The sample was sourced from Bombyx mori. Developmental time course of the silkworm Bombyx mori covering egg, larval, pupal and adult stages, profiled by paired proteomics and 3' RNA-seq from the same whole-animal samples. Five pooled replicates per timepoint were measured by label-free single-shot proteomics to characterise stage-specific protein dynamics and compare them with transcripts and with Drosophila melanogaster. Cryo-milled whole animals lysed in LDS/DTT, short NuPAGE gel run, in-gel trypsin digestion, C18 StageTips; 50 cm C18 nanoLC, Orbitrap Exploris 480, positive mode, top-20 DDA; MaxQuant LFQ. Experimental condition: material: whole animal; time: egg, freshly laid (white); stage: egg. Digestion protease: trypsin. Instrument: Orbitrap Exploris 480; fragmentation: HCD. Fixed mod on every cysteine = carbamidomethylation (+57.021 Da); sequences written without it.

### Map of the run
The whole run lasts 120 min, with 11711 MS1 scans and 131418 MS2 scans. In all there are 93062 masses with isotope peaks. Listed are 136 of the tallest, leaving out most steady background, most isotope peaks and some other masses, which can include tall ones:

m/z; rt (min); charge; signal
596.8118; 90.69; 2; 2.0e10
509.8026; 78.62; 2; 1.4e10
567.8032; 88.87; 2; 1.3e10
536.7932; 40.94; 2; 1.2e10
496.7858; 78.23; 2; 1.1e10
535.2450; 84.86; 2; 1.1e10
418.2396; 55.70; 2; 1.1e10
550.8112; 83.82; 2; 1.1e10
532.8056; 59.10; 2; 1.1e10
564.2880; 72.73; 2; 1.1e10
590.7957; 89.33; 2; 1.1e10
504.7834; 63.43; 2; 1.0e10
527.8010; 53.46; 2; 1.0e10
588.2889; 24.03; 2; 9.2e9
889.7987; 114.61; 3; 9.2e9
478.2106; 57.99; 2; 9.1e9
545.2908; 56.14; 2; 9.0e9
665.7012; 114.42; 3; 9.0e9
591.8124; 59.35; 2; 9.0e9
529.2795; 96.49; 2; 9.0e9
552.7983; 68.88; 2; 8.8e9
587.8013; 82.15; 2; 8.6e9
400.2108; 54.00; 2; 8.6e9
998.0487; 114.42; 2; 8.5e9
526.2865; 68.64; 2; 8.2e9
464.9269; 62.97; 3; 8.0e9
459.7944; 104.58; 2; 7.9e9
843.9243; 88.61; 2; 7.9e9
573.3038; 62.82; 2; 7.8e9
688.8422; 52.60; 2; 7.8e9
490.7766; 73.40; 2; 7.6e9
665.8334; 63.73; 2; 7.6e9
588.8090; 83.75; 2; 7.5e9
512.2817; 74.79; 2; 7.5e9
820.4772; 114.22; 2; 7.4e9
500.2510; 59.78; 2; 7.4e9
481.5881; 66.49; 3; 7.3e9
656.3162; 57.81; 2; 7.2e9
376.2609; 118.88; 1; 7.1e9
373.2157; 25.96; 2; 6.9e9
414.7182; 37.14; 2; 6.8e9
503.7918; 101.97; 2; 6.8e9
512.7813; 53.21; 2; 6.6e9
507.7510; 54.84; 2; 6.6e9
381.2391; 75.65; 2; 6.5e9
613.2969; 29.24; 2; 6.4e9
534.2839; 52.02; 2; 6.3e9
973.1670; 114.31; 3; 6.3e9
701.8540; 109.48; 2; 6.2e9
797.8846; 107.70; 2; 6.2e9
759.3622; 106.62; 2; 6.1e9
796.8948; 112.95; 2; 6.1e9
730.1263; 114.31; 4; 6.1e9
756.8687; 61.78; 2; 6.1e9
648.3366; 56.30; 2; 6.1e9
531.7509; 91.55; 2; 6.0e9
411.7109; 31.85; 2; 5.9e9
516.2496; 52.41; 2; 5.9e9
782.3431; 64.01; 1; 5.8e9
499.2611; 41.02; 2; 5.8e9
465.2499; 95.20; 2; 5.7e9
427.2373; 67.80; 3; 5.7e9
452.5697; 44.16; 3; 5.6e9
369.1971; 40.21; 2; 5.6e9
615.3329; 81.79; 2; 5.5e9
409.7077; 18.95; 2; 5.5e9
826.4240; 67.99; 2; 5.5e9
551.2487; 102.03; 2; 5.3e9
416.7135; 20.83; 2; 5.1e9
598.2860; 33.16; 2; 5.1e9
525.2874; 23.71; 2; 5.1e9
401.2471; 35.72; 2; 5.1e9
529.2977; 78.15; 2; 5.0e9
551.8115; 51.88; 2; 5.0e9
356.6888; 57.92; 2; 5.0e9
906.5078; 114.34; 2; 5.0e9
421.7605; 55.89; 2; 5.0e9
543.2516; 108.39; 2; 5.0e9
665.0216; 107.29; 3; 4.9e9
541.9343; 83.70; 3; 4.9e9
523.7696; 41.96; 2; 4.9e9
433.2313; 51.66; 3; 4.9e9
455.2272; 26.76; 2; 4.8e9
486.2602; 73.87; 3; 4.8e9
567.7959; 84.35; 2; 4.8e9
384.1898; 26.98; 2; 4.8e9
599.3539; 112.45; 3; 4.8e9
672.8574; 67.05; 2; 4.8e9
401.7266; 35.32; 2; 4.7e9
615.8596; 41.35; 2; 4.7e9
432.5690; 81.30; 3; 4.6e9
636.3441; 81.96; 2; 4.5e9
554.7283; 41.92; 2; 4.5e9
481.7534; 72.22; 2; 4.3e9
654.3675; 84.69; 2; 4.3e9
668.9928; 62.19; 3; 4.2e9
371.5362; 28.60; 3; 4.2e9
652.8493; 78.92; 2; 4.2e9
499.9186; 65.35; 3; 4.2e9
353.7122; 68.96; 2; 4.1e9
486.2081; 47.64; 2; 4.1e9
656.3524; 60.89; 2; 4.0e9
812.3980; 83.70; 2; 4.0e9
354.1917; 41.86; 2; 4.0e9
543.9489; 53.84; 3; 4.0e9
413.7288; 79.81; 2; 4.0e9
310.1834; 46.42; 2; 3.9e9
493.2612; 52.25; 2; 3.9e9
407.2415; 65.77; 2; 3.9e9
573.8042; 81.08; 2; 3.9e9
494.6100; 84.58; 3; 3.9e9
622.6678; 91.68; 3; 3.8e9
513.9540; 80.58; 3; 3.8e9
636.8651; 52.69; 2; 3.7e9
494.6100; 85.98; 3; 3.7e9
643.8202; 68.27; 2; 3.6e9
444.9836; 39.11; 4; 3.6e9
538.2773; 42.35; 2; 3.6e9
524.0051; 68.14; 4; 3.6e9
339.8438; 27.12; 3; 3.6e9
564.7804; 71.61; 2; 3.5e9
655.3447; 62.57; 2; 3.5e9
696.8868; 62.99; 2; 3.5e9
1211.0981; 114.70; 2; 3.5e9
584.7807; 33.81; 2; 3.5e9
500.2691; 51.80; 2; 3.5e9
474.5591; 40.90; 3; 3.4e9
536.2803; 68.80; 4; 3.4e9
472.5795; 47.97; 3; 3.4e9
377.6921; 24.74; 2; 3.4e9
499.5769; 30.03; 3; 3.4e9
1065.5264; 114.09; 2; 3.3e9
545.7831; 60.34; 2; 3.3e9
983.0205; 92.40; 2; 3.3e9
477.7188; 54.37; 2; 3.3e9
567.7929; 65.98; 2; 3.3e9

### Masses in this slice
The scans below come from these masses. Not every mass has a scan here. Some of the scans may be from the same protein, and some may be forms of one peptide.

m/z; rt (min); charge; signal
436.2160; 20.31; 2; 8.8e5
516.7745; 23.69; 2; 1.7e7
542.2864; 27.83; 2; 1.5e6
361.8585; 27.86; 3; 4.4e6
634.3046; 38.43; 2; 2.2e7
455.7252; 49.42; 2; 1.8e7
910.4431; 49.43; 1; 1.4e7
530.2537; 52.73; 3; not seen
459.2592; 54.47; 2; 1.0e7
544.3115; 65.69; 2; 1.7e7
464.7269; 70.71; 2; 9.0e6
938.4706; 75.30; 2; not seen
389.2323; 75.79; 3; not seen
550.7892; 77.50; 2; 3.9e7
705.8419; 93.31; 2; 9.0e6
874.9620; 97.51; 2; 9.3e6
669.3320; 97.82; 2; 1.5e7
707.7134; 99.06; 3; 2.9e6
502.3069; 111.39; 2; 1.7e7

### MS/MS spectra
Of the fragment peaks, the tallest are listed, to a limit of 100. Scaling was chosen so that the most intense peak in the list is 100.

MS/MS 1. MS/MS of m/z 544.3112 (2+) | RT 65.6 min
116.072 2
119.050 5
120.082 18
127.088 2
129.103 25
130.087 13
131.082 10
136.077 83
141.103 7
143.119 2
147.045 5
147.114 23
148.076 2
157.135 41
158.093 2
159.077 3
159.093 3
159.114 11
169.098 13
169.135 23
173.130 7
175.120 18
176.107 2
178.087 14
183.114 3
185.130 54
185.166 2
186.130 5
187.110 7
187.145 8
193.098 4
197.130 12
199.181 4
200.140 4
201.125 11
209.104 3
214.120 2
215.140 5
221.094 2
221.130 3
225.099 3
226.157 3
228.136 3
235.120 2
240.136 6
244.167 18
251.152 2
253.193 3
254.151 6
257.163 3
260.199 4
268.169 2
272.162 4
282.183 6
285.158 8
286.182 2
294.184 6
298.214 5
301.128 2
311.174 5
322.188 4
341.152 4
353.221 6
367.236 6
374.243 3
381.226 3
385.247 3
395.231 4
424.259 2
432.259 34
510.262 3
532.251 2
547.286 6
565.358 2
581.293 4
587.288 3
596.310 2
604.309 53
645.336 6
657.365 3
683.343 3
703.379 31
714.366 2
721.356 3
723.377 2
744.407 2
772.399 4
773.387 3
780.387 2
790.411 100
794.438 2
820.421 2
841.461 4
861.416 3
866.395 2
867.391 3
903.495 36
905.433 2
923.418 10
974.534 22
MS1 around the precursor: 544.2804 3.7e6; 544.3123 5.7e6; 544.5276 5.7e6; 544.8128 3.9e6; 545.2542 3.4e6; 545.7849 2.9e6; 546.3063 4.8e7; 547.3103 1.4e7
What each peak is: 131.082 int. GT-CO, 157.135 a(2)+, 158.093 y(1)-NH3+, 159.077 int. GT, 159.114 int. SV-CO, 169.098 int. SV-H2O, 173.130 int. IS-CO, 175.120 y(1)+, 183.114 int. IS-H2O, 185.130 b(2)+, 187.110 int. SV, 201.125 int. IS, 254.151 int. AIS-H2O, 257.163 y(2)-NH3+, 272.162 int. AIS, 298.214 b(3)+, 367.236 b(4)-H2O+, 385.247 b(4)+, 432.259 y(4)+, 547.286 y(5)+, 587.288 y(6)-NH3+, 604.309 y(6)+, 703.379 y(7)+, 772.399 y(8)-H2O+, 773.387 y(8)-NH3+, 790.411 y(8)+, 903.495 y(9)+, 974.534 y(10)+
Sequence: IAISVGDGTVR
Estimated confidence: 0.99
Protein: Gem-associated protein 5 (A0A8R2DLY2)

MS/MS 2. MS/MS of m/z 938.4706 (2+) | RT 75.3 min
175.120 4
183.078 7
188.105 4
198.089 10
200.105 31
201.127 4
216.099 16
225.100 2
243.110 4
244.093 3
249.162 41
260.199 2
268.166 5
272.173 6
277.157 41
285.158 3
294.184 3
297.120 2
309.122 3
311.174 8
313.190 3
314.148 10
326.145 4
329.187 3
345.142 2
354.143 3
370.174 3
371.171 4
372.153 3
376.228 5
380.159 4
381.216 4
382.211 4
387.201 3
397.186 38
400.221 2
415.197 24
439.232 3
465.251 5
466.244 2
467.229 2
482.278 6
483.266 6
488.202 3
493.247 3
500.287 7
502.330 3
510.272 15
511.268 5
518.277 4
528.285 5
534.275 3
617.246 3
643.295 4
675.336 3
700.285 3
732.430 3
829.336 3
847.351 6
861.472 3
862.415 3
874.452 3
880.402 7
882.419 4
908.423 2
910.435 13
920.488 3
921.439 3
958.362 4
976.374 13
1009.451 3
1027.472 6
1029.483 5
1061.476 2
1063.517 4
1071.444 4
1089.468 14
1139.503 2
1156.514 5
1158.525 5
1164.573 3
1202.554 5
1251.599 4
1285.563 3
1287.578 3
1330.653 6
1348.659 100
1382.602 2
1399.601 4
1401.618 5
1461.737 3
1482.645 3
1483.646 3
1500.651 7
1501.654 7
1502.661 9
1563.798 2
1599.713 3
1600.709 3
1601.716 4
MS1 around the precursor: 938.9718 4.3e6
What each peak is: 183.078 b(2)-NH3+, 200.105 b(2)+, 260.199 y(2)+, 297.120 b(3)-NH3+, 311.174 int. NTI-H2O, 314.148 b(3)+, 329.187 int. NTI, 387.201 a(4)+, 397.186 b(4)-H2O+, 415.197 b(4)+, 488.202 int. PSTSD, 500.287 a(5)+, 502.330 y(4)+, 510.272 b(5)-H2O+, 528.285 b(5)+, 617.246 int. PSTSDE, 732.430 y(6)+, 861.472 y(7)+, 1063.517 y(9)+, 1164.573 y(10)+, 1251.599 y(11)+, 1330.653 y(12)-H2O+, 1348.659 y(12)+, 1461.737 y(13)+, 1599.713 b(15)-NH3+, 1600.709 b(15)-NH3+ isotope, 1601.716 b(15)-NH3+ 2nd isotope
Sequence: AQNTIPSTSDETEEILK
Estimated confidence: 0.99
Protein: Gem-associated protein 5 (A0A8R2DLY2)

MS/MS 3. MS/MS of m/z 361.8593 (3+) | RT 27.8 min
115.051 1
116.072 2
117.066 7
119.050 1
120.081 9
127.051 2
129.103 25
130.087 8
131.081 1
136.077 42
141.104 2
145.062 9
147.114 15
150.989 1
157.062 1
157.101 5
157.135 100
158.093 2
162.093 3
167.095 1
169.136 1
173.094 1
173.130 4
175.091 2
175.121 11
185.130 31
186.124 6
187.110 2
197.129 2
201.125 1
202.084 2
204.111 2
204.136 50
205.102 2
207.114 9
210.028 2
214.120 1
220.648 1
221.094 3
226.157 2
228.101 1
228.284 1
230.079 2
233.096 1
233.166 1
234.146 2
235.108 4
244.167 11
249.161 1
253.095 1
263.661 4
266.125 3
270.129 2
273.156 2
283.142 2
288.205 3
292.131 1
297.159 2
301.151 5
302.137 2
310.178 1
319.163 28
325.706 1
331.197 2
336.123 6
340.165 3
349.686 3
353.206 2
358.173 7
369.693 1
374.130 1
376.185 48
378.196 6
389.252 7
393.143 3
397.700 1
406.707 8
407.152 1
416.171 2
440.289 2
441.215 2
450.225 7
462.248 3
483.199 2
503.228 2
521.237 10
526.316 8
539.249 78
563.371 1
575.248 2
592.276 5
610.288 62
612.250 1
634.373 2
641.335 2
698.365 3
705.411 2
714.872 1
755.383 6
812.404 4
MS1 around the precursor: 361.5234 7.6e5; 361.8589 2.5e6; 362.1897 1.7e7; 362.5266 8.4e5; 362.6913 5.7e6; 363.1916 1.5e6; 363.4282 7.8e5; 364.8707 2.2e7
What each peak is: 157.135 a(2)+, 158.093 y(1)-NH3+, 175.121 y(1)+, 185.130 b(2)+, 186.124 y(3)-H2O++, 202.084 int. SGG, 230.079 int. GGD, 244.167 a(3)+, 263.661 y(4)++, 288.205 y(2)+, 349.686 y(6)++, 378.196 y(7)++, 389.252 y(3)+, 397.700 y(8)-H2O++, 406.707 y(8)++, 441.215 y(9)-H2O++, 450.225 y(9)++, 526.316 y(4)+, 641.335 y(5)+, 698.365 y(6)+, 755.383 y(7)+, 812.404 y(8)+
Sequence: ALSGGGDHTLR
Estimated confidence: 0.99
Protein: Gem-associated protein 5 (A0A8R2DLY2)

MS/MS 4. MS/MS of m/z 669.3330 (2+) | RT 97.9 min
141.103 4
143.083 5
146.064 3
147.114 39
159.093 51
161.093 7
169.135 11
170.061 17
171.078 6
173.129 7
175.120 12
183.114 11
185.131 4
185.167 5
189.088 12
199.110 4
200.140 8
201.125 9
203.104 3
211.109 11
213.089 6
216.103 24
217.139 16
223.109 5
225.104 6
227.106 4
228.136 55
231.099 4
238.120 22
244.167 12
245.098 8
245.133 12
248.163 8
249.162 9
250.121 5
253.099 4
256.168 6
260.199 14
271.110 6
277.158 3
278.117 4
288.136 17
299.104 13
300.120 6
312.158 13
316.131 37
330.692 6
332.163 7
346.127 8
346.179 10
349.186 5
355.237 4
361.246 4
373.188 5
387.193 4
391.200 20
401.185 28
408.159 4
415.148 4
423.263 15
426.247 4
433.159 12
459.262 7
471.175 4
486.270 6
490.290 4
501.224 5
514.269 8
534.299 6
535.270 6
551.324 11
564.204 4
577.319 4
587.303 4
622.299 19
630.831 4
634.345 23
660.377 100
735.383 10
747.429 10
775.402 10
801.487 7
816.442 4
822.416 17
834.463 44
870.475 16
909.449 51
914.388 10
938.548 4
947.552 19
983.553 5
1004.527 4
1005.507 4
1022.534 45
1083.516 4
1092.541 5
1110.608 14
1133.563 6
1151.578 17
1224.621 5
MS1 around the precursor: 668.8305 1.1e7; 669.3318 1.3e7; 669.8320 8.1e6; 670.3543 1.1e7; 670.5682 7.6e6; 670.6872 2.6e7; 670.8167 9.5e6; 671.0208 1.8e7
What each peak is: 159.093 imm. W, 175.120 y(1)+, 288.136 a(2)+, 316.131 b(2)+, 349.186 y(3)+, 535.270 y(4)+, 622.299 y(5)+, 735.383 y(6)+, 822.416 y(7)+, 909.449 y(8)+, 1004.527 y(9)-H2O+, 1005.507 y(9)-NH3+, 1022.534 y(9)+, 1133.563 y(10)-H2O+, 1151.578 y(10)+
Sequence: WEISSISWSSR
Estimated confidence: 0.99
Protein: Gem-associated protein 5 (A0A8R2DLY2)
Likely interfering peptide: LNYLSIGSELTK, 2+, precursor 669.37. Ions: 147.114 y(1)+, 228.136 b(2)+, 248.163 y(2)+, 361.246 y(3)+, 391.200 b(3)+, 490.290 y(4)+, 634.345 y(6)+, 747.429 y(7)+, 834.463 y(8)+, 947.552 y(9)+, 1110.608 y(10)+

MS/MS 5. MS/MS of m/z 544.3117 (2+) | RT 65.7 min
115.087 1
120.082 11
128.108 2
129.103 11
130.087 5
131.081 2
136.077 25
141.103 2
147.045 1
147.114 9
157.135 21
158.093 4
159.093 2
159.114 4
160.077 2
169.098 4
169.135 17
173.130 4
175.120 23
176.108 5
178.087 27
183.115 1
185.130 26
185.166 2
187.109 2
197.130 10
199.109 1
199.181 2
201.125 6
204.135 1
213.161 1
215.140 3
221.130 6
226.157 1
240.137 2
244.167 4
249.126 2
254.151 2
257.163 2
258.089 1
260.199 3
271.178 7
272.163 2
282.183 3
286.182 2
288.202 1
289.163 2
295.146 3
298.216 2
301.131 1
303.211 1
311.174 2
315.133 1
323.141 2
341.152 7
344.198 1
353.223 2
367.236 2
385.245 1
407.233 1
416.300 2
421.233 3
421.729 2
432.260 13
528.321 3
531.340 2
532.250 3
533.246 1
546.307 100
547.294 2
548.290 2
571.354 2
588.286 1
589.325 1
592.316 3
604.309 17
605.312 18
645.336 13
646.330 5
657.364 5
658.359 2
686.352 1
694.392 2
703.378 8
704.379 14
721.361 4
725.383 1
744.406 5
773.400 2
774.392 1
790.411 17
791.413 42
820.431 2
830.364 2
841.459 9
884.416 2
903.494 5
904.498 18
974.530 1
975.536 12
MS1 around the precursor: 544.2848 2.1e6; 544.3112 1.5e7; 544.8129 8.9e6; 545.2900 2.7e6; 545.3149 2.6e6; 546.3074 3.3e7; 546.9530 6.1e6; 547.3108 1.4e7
Same precursor as scan 1 and at about the same time. Shared peaks include that scan's b(4)+, y(1)+, y(4)+, y(6)+, y(7)+, y(8)+, y(9)+ and y(10)+.
What each peak is: 157.135 a(2)+, 158.093 y(1)-NH3+, 175.120 y(1)+, 185.130 b(2)+, 254.151 int. AIS-H2O, 257.163 y(2)-NH3+, 272.163 int. AIS, 298.216 b(3)+, 367.236 b(4)-H2O+, 385.245 b(4)+, 432.260 y(4)+, 604.309 y(6)+, 686.352 y(7)-NH3+, 703.378 y(7)+, 790.411 y(8)+, 903.494 y(9)+, 974.530 y(10)+
Sequence: IAISVGDGTVR
Estimated confidence: 0.99
Protein: Gem-associated protein 5 (A0A8R2DLY2)

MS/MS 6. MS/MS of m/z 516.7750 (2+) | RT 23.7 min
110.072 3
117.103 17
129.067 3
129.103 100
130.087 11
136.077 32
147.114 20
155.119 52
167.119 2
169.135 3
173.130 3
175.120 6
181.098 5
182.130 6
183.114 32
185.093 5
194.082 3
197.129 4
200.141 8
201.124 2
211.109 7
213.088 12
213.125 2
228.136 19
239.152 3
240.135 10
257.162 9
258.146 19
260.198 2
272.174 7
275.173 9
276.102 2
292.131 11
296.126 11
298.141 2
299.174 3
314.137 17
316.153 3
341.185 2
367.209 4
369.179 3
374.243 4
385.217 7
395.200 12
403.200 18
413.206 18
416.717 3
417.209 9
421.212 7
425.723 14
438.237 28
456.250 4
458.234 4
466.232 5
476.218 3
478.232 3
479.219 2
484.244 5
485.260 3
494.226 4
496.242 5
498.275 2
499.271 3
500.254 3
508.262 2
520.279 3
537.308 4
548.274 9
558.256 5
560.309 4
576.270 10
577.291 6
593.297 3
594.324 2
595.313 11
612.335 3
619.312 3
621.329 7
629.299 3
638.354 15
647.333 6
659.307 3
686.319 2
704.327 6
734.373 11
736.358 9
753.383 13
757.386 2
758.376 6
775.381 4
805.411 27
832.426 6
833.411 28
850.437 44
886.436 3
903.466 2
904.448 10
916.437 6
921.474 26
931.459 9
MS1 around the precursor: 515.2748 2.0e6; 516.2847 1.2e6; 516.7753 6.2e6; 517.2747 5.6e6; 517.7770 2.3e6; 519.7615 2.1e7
What each peak is: 129.103 y(1)-H2O+, 130.087 y(1)-NH3+, 147.114 y(1)+, 200.141 a(2)+, 211.109 b(2)-NH3+, 228.136 b(2)+, 260.198 y(2)+, 299.174 b(3)+, 369.179 b(4)-NH3+, 374.243 y(3)+, 458.234 y(9)-H2O++, 508.262 parent-NH3++, 560.309 y(5)+, 647.333 y(6)+, 659.307 b(7)+, 734.373 y(7)+, 805.411 y(8)+, 886.436 b(9)+, 916.437 y(9)-NH3+
Sequence: VQASSGENIK
Estimated confidence: 0.99
Protein: Gem-associated protein 5 (A0A8R2DLY2)

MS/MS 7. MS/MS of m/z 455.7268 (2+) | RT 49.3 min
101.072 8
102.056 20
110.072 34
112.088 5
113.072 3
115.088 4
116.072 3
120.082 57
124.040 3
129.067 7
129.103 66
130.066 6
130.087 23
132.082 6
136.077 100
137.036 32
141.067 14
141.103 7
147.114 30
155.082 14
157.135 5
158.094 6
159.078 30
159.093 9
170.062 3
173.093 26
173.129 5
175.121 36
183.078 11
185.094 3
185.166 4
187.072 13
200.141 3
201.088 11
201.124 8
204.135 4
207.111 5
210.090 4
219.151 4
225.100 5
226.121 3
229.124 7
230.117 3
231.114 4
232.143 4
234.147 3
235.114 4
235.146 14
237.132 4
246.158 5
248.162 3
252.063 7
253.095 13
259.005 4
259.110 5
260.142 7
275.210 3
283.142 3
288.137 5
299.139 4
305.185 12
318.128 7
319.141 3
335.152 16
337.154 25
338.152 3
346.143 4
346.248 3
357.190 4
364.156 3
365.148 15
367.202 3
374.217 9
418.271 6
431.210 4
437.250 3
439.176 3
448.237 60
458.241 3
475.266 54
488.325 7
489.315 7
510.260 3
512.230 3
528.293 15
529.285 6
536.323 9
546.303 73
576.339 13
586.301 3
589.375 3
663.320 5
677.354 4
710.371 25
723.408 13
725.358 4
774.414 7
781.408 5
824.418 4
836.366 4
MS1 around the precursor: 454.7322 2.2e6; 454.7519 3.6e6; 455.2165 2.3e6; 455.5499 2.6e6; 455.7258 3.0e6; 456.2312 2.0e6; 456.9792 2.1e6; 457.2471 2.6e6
What each peak is: 102.056 a(1)+, 112.088 imm. R-NH3, 136.077 imm. Y, 158.094 y(1)-NH3+, 173.093 a(2)+, 175.121 y(1)+, 183.078 b(2)-H2O+, 201.088 b(2)+, 318.128 y(2)-NH3+, 335.152 y(2)+, 346.143 b(3)-H2O+, 364.156 b(3)+, 431.210 y(3)-NH3+, 448.237 y(3)+, 710.371 y(5)+, 781.408 y(6)+
Sequence: EAYVLCR
Estimated confidence: 0.98
Protein: Gem-associated protein 5 (A0A8R2DLY2)

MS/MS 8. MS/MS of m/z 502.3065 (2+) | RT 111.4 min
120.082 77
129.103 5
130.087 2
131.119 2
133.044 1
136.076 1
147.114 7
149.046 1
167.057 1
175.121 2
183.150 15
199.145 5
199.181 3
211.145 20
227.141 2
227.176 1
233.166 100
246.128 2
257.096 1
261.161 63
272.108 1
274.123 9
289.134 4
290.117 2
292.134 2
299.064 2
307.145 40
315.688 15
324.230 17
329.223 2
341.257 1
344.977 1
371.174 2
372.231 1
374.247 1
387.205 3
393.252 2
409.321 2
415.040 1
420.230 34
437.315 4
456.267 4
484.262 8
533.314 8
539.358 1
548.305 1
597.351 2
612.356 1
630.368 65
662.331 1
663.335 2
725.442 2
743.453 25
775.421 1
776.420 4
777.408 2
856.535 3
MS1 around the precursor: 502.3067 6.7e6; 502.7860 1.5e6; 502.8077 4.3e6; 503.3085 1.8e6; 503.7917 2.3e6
What each peak is: 120.082 imm. F, 129.103 y(1)-H2O+, 130.087 y(1)-NH3+, 133.044 imm. C(cam), 147.114 y(1)+, 183.150 int. LP-CO, 199.181 int. LL-CO, 211.145 int. LP, 227.176 int. LL, 233.166 a(2)+, 246.128 int. LC-CO, 261.161 b(2)+, 274.123 int. LC, 289.134 y(2)-H2O+, 290.117 y(2)-NH3+, 307.145 y(2)+, 315.688 y(5)++, 324.230 int. LLP, 372.231 y(6)++, 374.247 b(3)+, 387.205 int. ILC, 420.230 y(3)+, 437.315 int. LLPI, 484.262 int. PILC, 533.314 y(4)+, 630.368 y(5)+, 743.453 y(6)+, 856.535 y(7)+
Sequence: FLLPILCK
Estimated confidence: 0.99
Protein: Gem-associated protein 5 (A0A8R2DLY2)

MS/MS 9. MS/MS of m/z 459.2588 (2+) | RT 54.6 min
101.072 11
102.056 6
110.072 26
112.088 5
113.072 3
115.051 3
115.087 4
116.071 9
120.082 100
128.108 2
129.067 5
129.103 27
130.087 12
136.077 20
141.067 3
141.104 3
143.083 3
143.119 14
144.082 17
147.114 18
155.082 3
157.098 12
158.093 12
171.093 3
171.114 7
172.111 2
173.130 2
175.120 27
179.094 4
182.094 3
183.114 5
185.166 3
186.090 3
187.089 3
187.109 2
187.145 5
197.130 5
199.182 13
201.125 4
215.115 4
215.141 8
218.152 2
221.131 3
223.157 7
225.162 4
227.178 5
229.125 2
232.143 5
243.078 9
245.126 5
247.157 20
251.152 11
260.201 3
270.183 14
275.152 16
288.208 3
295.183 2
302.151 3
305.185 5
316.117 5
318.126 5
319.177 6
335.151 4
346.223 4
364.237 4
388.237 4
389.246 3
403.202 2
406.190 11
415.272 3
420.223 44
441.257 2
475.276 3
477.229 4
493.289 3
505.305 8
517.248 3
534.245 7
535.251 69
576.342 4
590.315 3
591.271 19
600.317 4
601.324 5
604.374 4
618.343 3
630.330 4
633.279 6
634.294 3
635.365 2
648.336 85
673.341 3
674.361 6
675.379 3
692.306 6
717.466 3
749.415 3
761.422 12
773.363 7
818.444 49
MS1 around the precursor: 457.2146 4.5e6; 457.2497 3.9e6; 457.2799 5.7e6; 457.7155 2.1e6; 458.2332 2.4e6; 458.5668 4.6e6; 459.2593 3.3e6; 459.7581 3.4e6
What each peak is: 112.088 imm. R-NH3, 129.103 a(2)+, 157.098 b(2)+, 158.093 y(1)-NH3+, 175.120 y(1)+, 215.115 y(2)-NH3+, 232.143 y(2)+, 270.183 b(3)+, 302.151 y(3)-NH3+, 319.177 y(3)+, 420.223 y(4)+, 535.251 y(5)+, 630.330 y(6)-H2O+, 648.336 y(6)+, 761.422 y(7)+, 818.444 y(8)+
Sequence: VGILDTSGR
Estimated confidence: 0.99
Protein: Gem-associated protein 5 (A0A8R2DLY2)

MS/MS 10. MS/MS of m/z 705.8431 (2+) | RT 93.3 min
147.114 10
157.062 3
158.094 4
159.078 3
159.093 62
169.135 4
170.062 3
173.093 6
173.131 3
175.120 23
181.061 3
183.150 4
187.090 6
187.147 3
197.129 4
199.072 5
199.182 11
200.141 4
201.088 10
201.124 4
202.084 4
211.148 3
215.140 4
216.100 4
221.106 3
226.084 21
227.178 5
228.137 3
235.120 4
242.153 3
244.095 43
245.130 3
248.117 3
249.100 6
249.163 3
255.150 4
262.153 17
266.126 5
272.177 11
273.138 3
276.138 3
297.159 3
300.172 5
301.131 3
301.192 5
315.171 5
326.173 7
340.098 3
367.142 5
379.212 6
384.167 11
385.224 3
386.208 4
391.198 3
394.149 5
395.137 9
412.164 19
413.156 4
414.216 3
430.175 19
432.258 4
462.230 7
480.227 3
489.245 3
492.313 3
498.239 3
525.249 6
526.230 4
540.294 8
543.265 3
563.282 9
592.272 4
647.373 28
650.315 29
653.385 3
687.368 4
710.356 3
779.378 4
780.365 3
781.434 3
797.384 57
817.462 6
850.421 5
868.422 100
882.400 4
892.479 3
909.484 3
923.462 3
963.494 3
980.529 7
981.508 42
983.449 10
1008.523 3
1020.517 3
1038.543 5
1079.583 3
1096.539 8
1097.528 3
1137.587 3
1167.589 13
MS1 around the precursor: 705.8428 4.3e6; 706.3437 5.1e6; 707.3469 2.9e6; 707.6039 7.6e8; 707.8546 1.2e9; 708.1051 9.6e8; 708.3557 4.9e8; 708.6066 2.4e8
What each peak is: 158.094 y(1)-NH3+, 159.093 imm. W, 173.093 int. TA, 175.120 y(1)+, 201.088 int. AE, 216.100 a(2)+, 226.084 b(2)-H2O+, 244.095 b(2)+, 262.153 y(2)+, 272.177 int. WL-CO, 273.138 int. NW-CO, 300.172 int. WL, 301.131 int. NW, 391.198 y(3)+, 412.164 b(3)-H2O+, 414.216 int. NWL, 430.175 b(3)+, 462.230 y(4)+, 525.249 b(4)-H2O+, 526.230 b(4)-NH3+, 543.265 b(4)+, 563.282 y(5)+, 650.315 y(6)+, 779.378 y(7)-H2O+, 780.365 y(7)-NH3+, 797.384 y(7)+, 868.422 y(8)+, 963.494 y(9)-H2O+, 981.508 y(9)+, 1167.589 y(10)+
Sequence: ENWLAFSTAESR
Estimated confidence: 0.99
Protein: Gem-associated protein 5 (A0A8R2DLY2)

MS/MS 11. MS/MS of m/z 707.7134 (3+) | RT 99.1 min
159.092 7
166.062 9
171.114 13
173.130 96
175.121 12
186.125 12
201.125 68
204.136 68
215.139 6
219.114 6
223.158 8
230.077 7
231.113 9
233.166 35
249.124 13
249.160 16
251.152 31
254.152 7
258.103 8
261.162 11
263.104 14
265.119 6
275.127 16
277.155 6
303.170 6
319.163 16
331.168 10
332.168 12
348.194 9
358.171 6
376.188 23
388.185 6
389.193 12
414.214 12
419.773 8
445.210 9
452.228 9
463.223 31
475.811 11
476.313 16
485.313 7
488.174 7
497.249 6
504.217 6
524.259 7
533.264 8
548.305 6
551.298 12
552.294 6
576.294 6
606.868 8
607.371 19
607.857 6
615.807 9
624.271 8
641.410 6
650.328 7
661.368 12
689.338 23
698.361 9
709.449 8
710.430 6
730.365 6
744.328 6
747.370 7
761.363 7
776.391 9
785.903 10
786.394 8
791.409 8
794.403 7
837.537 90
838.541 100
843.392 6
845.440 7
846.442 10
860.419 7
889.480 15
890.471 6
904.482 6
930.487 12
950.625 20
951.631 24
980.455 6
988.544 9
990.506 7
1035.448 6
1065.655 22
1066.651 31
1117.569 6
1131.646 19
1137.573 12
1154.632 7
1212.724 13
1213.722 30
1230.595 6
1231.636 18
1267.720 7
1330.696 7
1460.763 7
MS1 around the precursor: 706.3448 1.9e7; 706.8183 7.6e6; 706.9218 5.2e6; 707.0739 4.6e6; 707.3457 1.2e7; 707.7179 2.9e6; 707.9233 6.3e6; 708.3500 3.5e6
What each peak is: 175.121 y(1)+, 233.166 a(2)+, 261.162 b(2)+, 533.264 y(4)+, 661.368 y(5)+, 730.365 y(12)++, 776.391 y(6)+, 785.903 y(13)-NH3++, 794.403 y(13)++, 889.480 y(7)+, 988.544 y(8)+, 1117.569 y(9)+, 1231.636 y(10)+, 1330.696 y(11)+
Sequence: IFGTIQEVNEVLDKEQTR picked at isotope +2
Estimated confidence: 0.90
Protein: Gem-associated protein 5 (A0A8R2DLY2)

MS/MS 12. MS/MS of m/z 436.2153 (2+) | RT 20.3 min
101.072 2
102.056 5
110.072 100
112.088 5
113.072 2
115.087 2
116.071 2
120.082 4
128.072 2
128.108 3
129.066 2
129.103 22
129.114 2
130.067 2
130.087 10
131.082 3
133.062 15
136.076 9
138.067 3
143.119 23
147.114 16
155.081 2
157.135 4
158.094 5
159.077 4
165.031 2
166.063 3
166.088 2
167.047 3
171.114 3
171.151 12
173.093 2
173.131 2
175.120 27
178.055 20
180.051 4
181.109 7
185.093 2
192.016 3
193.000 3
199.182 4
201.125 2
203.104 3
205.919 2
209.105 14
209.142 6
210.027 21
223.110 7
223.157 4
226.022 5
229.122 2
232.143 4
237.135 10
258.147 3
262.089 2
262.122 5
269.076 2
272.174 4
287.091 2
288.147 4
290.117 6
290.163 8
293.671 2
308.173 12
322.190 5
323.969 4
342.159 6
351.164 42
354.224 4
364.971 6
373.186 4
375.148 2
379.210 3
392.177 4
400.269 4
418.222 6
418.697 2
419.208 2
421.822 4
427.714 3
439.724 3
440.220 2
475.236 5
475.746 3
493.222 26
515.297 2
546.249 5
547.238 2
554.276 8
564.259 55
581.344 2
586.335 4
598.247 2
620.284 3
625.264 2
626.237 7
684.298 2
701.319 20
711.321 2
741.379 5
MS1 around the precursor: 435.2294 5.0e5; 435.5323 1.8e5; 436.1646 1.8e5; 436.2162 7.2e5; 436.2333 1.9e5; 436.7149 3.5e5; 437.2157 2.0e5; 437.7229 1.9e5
What each peak is: 110.072 imm. H, 112.088 imm. R-NH3, 129.114 imm. R, 143.119 a(2)+, 155.081 int. AT-H2O, 158.094 y(1)-NH3+, 171.114 b(2)+, 173.093 int. AT, 175.120 y(1)+, 181.109 int. HA-CO, 209.105 int. HA, 209.142 int. VH-CO, 232.143 y(2)+, 237.135 int. VH, 262.089 int. TC, 290.163 b(3)-H2O+, 308.173 b(3)+, 342.159 y(6)-H2O++, 351.164 y(6)++, 375.148 y(3)-NH3+, 379.210 b(4)+, 392.177 y(3)+, 493.222 y(4)+, 546.249 y(5)-H2O+, 547.238 y(5)-NH3+, 564.259 y(5)+, 684.298 y(6)-NH3+, 701.319 y(6)+
Sequence: AVHATCGR
Estimated confidence: 0.99
Protein: Gem-associated protein 5 (A0A8R2DLY2)

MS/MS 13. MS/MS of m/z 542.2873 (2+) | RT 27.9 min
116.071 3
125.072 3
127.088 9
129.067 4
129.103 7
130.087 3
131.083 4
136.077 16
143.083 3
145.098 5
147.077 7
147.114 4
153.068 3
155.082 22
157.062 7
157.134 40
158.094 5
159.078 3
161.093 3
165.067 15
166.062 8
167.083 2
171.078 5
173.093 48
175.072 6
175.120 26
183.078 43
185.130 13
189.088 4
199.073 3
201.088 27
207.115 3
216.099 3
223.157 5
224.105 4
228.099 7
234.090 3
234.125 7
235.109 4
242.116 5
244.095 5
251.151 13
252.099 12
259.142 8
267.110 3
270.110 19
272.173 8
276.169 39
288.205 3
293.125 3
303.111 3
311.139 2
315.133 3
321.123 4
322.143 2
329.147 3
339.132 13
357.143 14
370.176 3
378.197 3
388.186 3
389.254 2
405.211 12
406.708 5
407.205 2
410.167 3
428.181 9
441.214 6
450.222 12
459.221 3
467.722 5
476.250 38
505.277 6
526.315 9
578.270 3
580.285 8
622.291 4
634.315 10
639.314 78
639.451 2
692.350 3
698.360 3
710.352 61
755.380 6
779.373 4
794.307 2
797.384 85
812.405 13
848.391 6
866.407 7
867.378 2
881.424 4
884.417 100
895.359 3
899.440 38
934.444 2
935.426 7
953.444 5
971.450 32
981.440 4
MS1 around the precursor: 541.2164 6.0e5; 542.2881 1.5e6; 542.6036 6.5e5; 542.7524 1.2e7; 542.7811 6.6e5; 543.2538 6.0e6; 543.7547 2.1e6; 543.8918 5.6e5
Same neutral mass as scan 3, in a different charge state and at about the same time. Shared peaks include that scan's y(3)+, y(4)+, y(6)+, y(7)+, y(7)++, y(8)+, y(8)++ and y(9)++.
What each peak is: 157.134 a(2)+, 158.094 y(1)-NH3+, 175.120 y(1)+, 185.130 b(2)+, 288.205 y(2)+, 378.197 y(7)++, 389.254 y(3)+, 406.708 y(8)++, 441.214 y(9)-H2O++, 450.222 y(9)++, 526.315 y(4)+, 698.360 y(6)+, 755.380 y(7)+, 812.405 y(8)+, 881.424 y(9)-H2O+, 899.440 y(9)+
Sequence: ALSGGGDHTLR
Estimated confidence: 0.90
Protein: Gem-associated protein 5 (A0A8R2DLY2)

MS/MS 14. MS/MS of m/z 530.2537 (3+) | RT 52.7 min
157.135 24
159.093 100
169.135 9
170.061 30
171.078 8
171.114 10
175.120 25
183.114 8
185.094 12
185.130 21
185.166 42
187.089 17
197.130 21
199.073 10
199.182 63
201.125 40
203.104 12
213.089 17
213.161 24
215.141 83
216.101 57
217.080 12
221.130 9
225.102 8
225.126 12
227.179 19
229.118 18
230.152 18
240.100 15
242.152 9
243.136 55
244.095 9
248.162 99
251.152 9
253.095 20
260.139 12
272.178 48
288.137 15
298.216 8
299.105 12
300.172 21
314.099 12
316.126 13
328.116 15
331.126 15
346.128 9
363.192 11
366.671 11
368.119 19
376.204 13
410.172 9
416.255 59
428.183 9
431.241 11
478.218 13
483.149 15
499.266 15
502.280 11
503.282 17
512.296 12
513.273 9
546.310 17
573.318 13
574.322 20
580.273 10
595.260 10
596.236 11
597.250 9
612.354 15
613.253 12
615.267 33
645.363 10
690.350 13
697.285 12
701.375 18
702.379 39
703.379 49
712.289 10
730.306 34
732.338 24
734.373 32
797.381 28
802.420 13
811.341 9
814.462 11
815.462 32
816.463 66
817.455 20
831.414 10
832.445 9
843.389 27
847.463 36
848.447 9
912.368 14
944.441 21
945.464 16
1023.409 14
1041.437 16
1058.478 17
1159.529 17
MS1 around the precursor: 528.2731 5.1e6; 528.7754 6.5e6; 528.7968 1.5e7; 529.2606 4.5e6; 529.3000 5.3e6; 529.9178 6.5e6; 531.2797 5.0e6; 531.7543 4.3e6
What each peak is: 159.093 imm. W, 230.152 y(2)-H2O+, 248.162 y(2)+, 272.178 a(2)+, 300.172 b(2)+, 363.192 y(3)+, 478.218 y(4)+, 483.149 int. DHDD, 580.273 y(10)++, 712.289 y(6)-H2O+, 730.306 y(6)+, 843.389 y(7)+, 944.441 y(8)+, 1058.478 y(9)+, 1159.529 y(10)+
Sequence: IWETNTLDHDDTK picked at isotope +1
Estimated confidence: 0.99
Protein: Gem-associated protein 5 (A0A8R2DLY2)

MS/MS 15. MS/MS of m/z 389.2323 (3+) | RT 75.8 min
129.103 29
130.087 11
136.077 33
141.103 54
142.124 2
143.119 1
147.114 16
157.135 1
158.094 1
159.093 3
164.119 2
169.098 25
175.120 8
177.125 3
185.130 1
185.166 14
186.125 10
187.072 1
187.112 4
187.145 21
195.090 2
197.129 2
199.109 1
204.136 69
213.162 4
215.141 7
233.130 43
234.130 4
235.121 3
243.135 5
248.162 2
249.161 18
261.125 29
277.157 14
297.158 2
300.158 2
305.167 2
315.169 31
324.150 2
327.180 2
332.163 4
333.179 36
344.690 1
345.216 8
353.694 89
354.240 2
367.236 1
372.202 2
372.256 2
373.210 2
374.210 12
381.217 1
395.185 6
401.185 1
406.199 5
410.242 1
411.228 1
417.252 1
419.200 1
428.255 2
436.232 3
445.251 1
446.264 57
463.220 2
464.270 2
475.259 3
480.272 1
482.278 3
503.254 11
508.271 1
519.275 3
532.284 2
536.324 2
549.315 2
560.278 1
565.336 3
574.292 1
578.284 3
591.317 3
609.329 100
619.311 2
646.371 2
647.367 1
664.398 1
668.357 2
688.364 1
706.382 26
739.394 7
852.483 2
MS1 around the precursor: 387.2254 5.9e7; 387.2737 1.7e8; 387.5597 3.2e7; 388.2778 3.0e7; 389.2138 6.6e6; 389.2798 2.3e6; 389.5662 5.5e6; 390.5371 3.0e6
What each peak is: 129.103 y(1)-H2O+, 130.087 y(1)-NH3+, 147.114 y(1)+, 159.093 imm. W, 185.166 a(2)+, 213.162 b(2)+, 233.130 y(4)-NH3++, 248.162 y(2)+, 345.216 y(3)+, 464.270 y(4)-H2O+, 482.278 y(4)+, 668.357 y(5)+, 739.394 y(6)+, 852.483 y(7)+
Sequence: VLTLAWHPTK
Estimated confidence: 0.90
Protein: Gem-associated protein 5 (A0A8R2DLY2)

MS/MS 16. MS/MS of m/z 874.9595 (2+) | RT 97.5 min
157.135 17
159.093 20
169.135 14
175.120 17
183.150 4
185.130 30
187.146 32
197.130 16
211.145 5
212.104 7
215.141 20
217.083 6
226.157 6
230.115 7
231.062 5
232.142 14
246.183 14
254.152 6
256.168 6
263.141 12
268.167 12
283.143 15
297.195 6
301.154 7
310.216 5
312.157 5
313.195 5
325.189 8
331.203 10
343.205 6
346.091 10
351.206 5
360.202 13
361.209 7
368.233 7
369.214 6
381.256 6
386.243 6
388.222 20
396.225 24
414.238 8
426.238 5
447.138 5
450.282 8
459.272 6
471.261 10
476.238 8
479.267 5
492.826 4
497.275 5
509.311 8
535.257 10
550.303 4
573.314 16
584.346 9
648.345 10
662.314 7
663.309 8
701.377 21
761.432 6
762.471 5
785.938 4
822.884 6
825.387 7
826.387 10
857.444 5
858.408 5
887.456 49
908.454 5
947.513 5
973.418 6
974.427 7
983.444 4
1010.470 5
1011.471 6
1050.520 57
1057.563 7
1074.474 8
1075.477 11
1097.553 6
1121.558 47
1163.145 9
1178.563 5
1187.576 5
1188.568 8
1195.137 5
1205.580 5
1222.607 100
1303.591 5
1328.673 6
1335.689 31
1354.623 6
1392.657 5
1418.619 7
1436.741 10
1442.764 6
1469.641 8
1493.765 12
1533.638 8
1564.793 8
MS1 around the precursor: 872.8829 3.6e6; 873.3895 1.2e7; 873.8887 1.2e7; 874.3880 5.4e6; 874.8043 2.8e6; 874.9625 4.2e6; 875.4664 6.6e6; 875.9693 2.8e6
What each peak is: 157.135 a(2)+, 159.093 imm. W, 175.120 y(1)+, 185.130 b(2)+, 187.146 int. TI-CO, 197.130 int. TI-H2O, 212.104 int. AGT-H2O, 215.141 int. TI, 230.115 int. AGT, 232.142 y(2)+, 256.168 b(3)+, 301.154 int. AAGT, 360.202 y(3)+, 386.243 a(5)+, 396.225 b(5)-H2O+, 414.238 b(5)+, 459.272 y(4)+, 509.311 b(6)-H2O+, 573.314 y(5)+, 701.377 y(6)+, 887.456 y(7)+, 1050.520 y(8)+, 1121.558 y(9)+, 1205.580 y(10)-NH3+, 1222.607 y(10)+, 1335.689 y(11)+, 1436.741 y(12)+, 1493.765 y(13)+, 1564.793 y(14)+
Sequence: LAAGTITAYWQNVQGR
Estimated confidence: 0.99
Protein: Gem-associated protein 5 (A0A8R2DLY2)

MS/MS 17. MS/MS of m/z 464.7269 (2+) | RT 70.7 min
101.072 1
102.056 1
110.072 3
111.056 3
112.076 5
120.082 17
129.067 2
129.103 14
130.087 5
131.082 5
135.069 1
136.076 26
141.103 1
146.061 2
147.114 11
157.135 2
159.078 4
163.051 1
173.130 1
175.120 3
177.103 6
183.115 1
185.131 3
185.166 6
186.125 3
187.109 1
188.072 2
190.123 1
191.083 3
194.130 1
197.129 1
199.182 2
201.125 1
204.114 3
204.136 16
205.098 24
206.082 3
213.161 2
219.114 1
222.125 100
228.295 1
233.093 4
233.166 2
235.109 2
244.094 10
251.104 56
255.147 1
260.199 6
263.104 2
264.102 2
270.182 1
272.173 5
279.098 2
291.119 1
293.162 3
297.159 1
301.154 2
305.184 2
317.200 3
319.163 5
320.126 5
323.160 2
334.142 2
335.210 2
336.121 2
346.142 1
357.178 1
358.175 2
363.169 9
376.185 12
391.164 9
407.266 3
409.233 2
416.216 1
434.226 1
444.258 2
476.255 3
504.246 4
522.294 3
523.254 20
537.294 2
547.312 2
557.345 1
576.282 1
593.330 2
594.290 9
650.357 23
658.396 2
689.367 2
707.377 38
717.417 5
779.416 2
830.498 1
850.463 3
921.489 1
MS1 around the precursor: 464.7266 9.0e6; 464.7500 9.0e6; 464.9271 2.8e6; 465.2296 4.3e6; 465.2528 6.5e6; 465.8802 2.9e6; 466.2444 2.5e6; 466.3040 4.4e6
What each peak is: 120.082 imm. F, 129.103 y(1)-H2O+, 130.087 y(1)-NH3+, 136.076 imm. Y, 147.114 y(1)+, 244.094 int. GAD, 251.104 a(2)+, 260.199 y(2)+, 279.098 b(2)+, 334.142 int. ADF, 336.121 b(3)+, 376.185 int. DFI, 391.164 int. GADF, 407.266 y(3)+, 522.294 y(4)+, 593.330 y(5)+, 650.357 y(6)+
Sequence: DYGADFIK
Estimated confidence: 0.99
Protein: Gem-associated protein 5 (A0A8R2DLY2)
Likely interfering peptide: VLGLIETGK, 2+, precursor 465.29. Ions: 204.136 y(2)+, 213.161 b(2)+, 270.182 b(3)+, 305.184 y(3)+, 434.226 y(4)+, 547.312 y(5)+, 717.417 y(7)+, 830.498 y(8)+

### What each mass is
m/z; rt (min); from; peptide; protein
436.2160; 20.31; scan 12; AVHATCGR; Gem-associated protein 5 (A0A8R2DLY2)
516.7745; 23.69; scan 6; VQASSGENIK; Gem-associated protein 5 (A0A8R2DLY2)
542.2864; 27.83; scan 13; ALSGGGDHTLR; Gem-associated protein 5 (A0A8R2DLY2)
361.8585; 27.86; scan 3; ALSGGGDHTLR; Gem-associated protein 5 (A0A8R2DLY2)
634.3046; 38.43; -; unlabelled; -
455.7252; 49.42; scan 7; EAYVLCR; Gem-associated protein 5 (A0A8R2DLY2)
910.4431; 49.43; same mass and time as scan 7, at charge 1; EAYVLCR; Gem-associated protein 5 (A0A8R2DLY2)
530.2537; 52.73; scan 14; IWETNTLDHDDTK picked at isotope +1; Gem-associated protein 5 (A0A8R2DLY2)
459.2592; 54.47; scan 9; VGILDTSGR; Gem-associated protein 5 (A0A8R2DLY2)
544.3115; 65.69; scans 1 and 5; IAISVGDGTVR; Gem-associated protein 5 (A0A8R2DLY2)
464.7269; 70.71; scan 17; DYGADFIK; Gem-associated protein 5 (A0A8R2DLY2)
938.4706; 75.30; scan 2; AQNTIPSTSDETEEILK; Gem-associated protein 5 (A0A8R2DLY2)
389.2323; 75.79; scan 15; VLTLAWHPTK; Gem-associated protein 5 (A0A8R2DLY2)
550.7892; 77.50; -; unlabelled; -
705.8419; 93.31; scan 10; ENWLAFSTAESR; Gem-associated protein 5 (A0A8R2DLY2)
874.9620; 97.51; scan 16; LAAGTITAYWQNVQGR; Gem-associated protein 5 (A0A8R2DLY2)
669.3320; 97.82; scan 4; WEISSISWSSR; Gem-associated protein 5 (A0A8R2DLY2)
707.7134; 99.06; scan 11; IFGTIQEVNEVLDKEQTR picked at isotope +2; Gem-associated protein 5 (A0A8R2DLY2)
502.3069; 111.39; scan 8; FLLPILCK; Gem-associated protein 5 (A0A8R2DLY2)

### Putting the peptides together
- Scans 1, 2, 3, 4, 5, 6, 7, 8, 9, 10, 11, 12, 13, 14, 15, 16 and 17: 15 peptides of Gem-associated protein 5 (A0A8R2DLY2). These scans cover residues 510-517, 532-602, 658-668, 821-831, 891-898, 929-938, 958-983, 1093-1099 and 1176-1192 of its 1226 residues.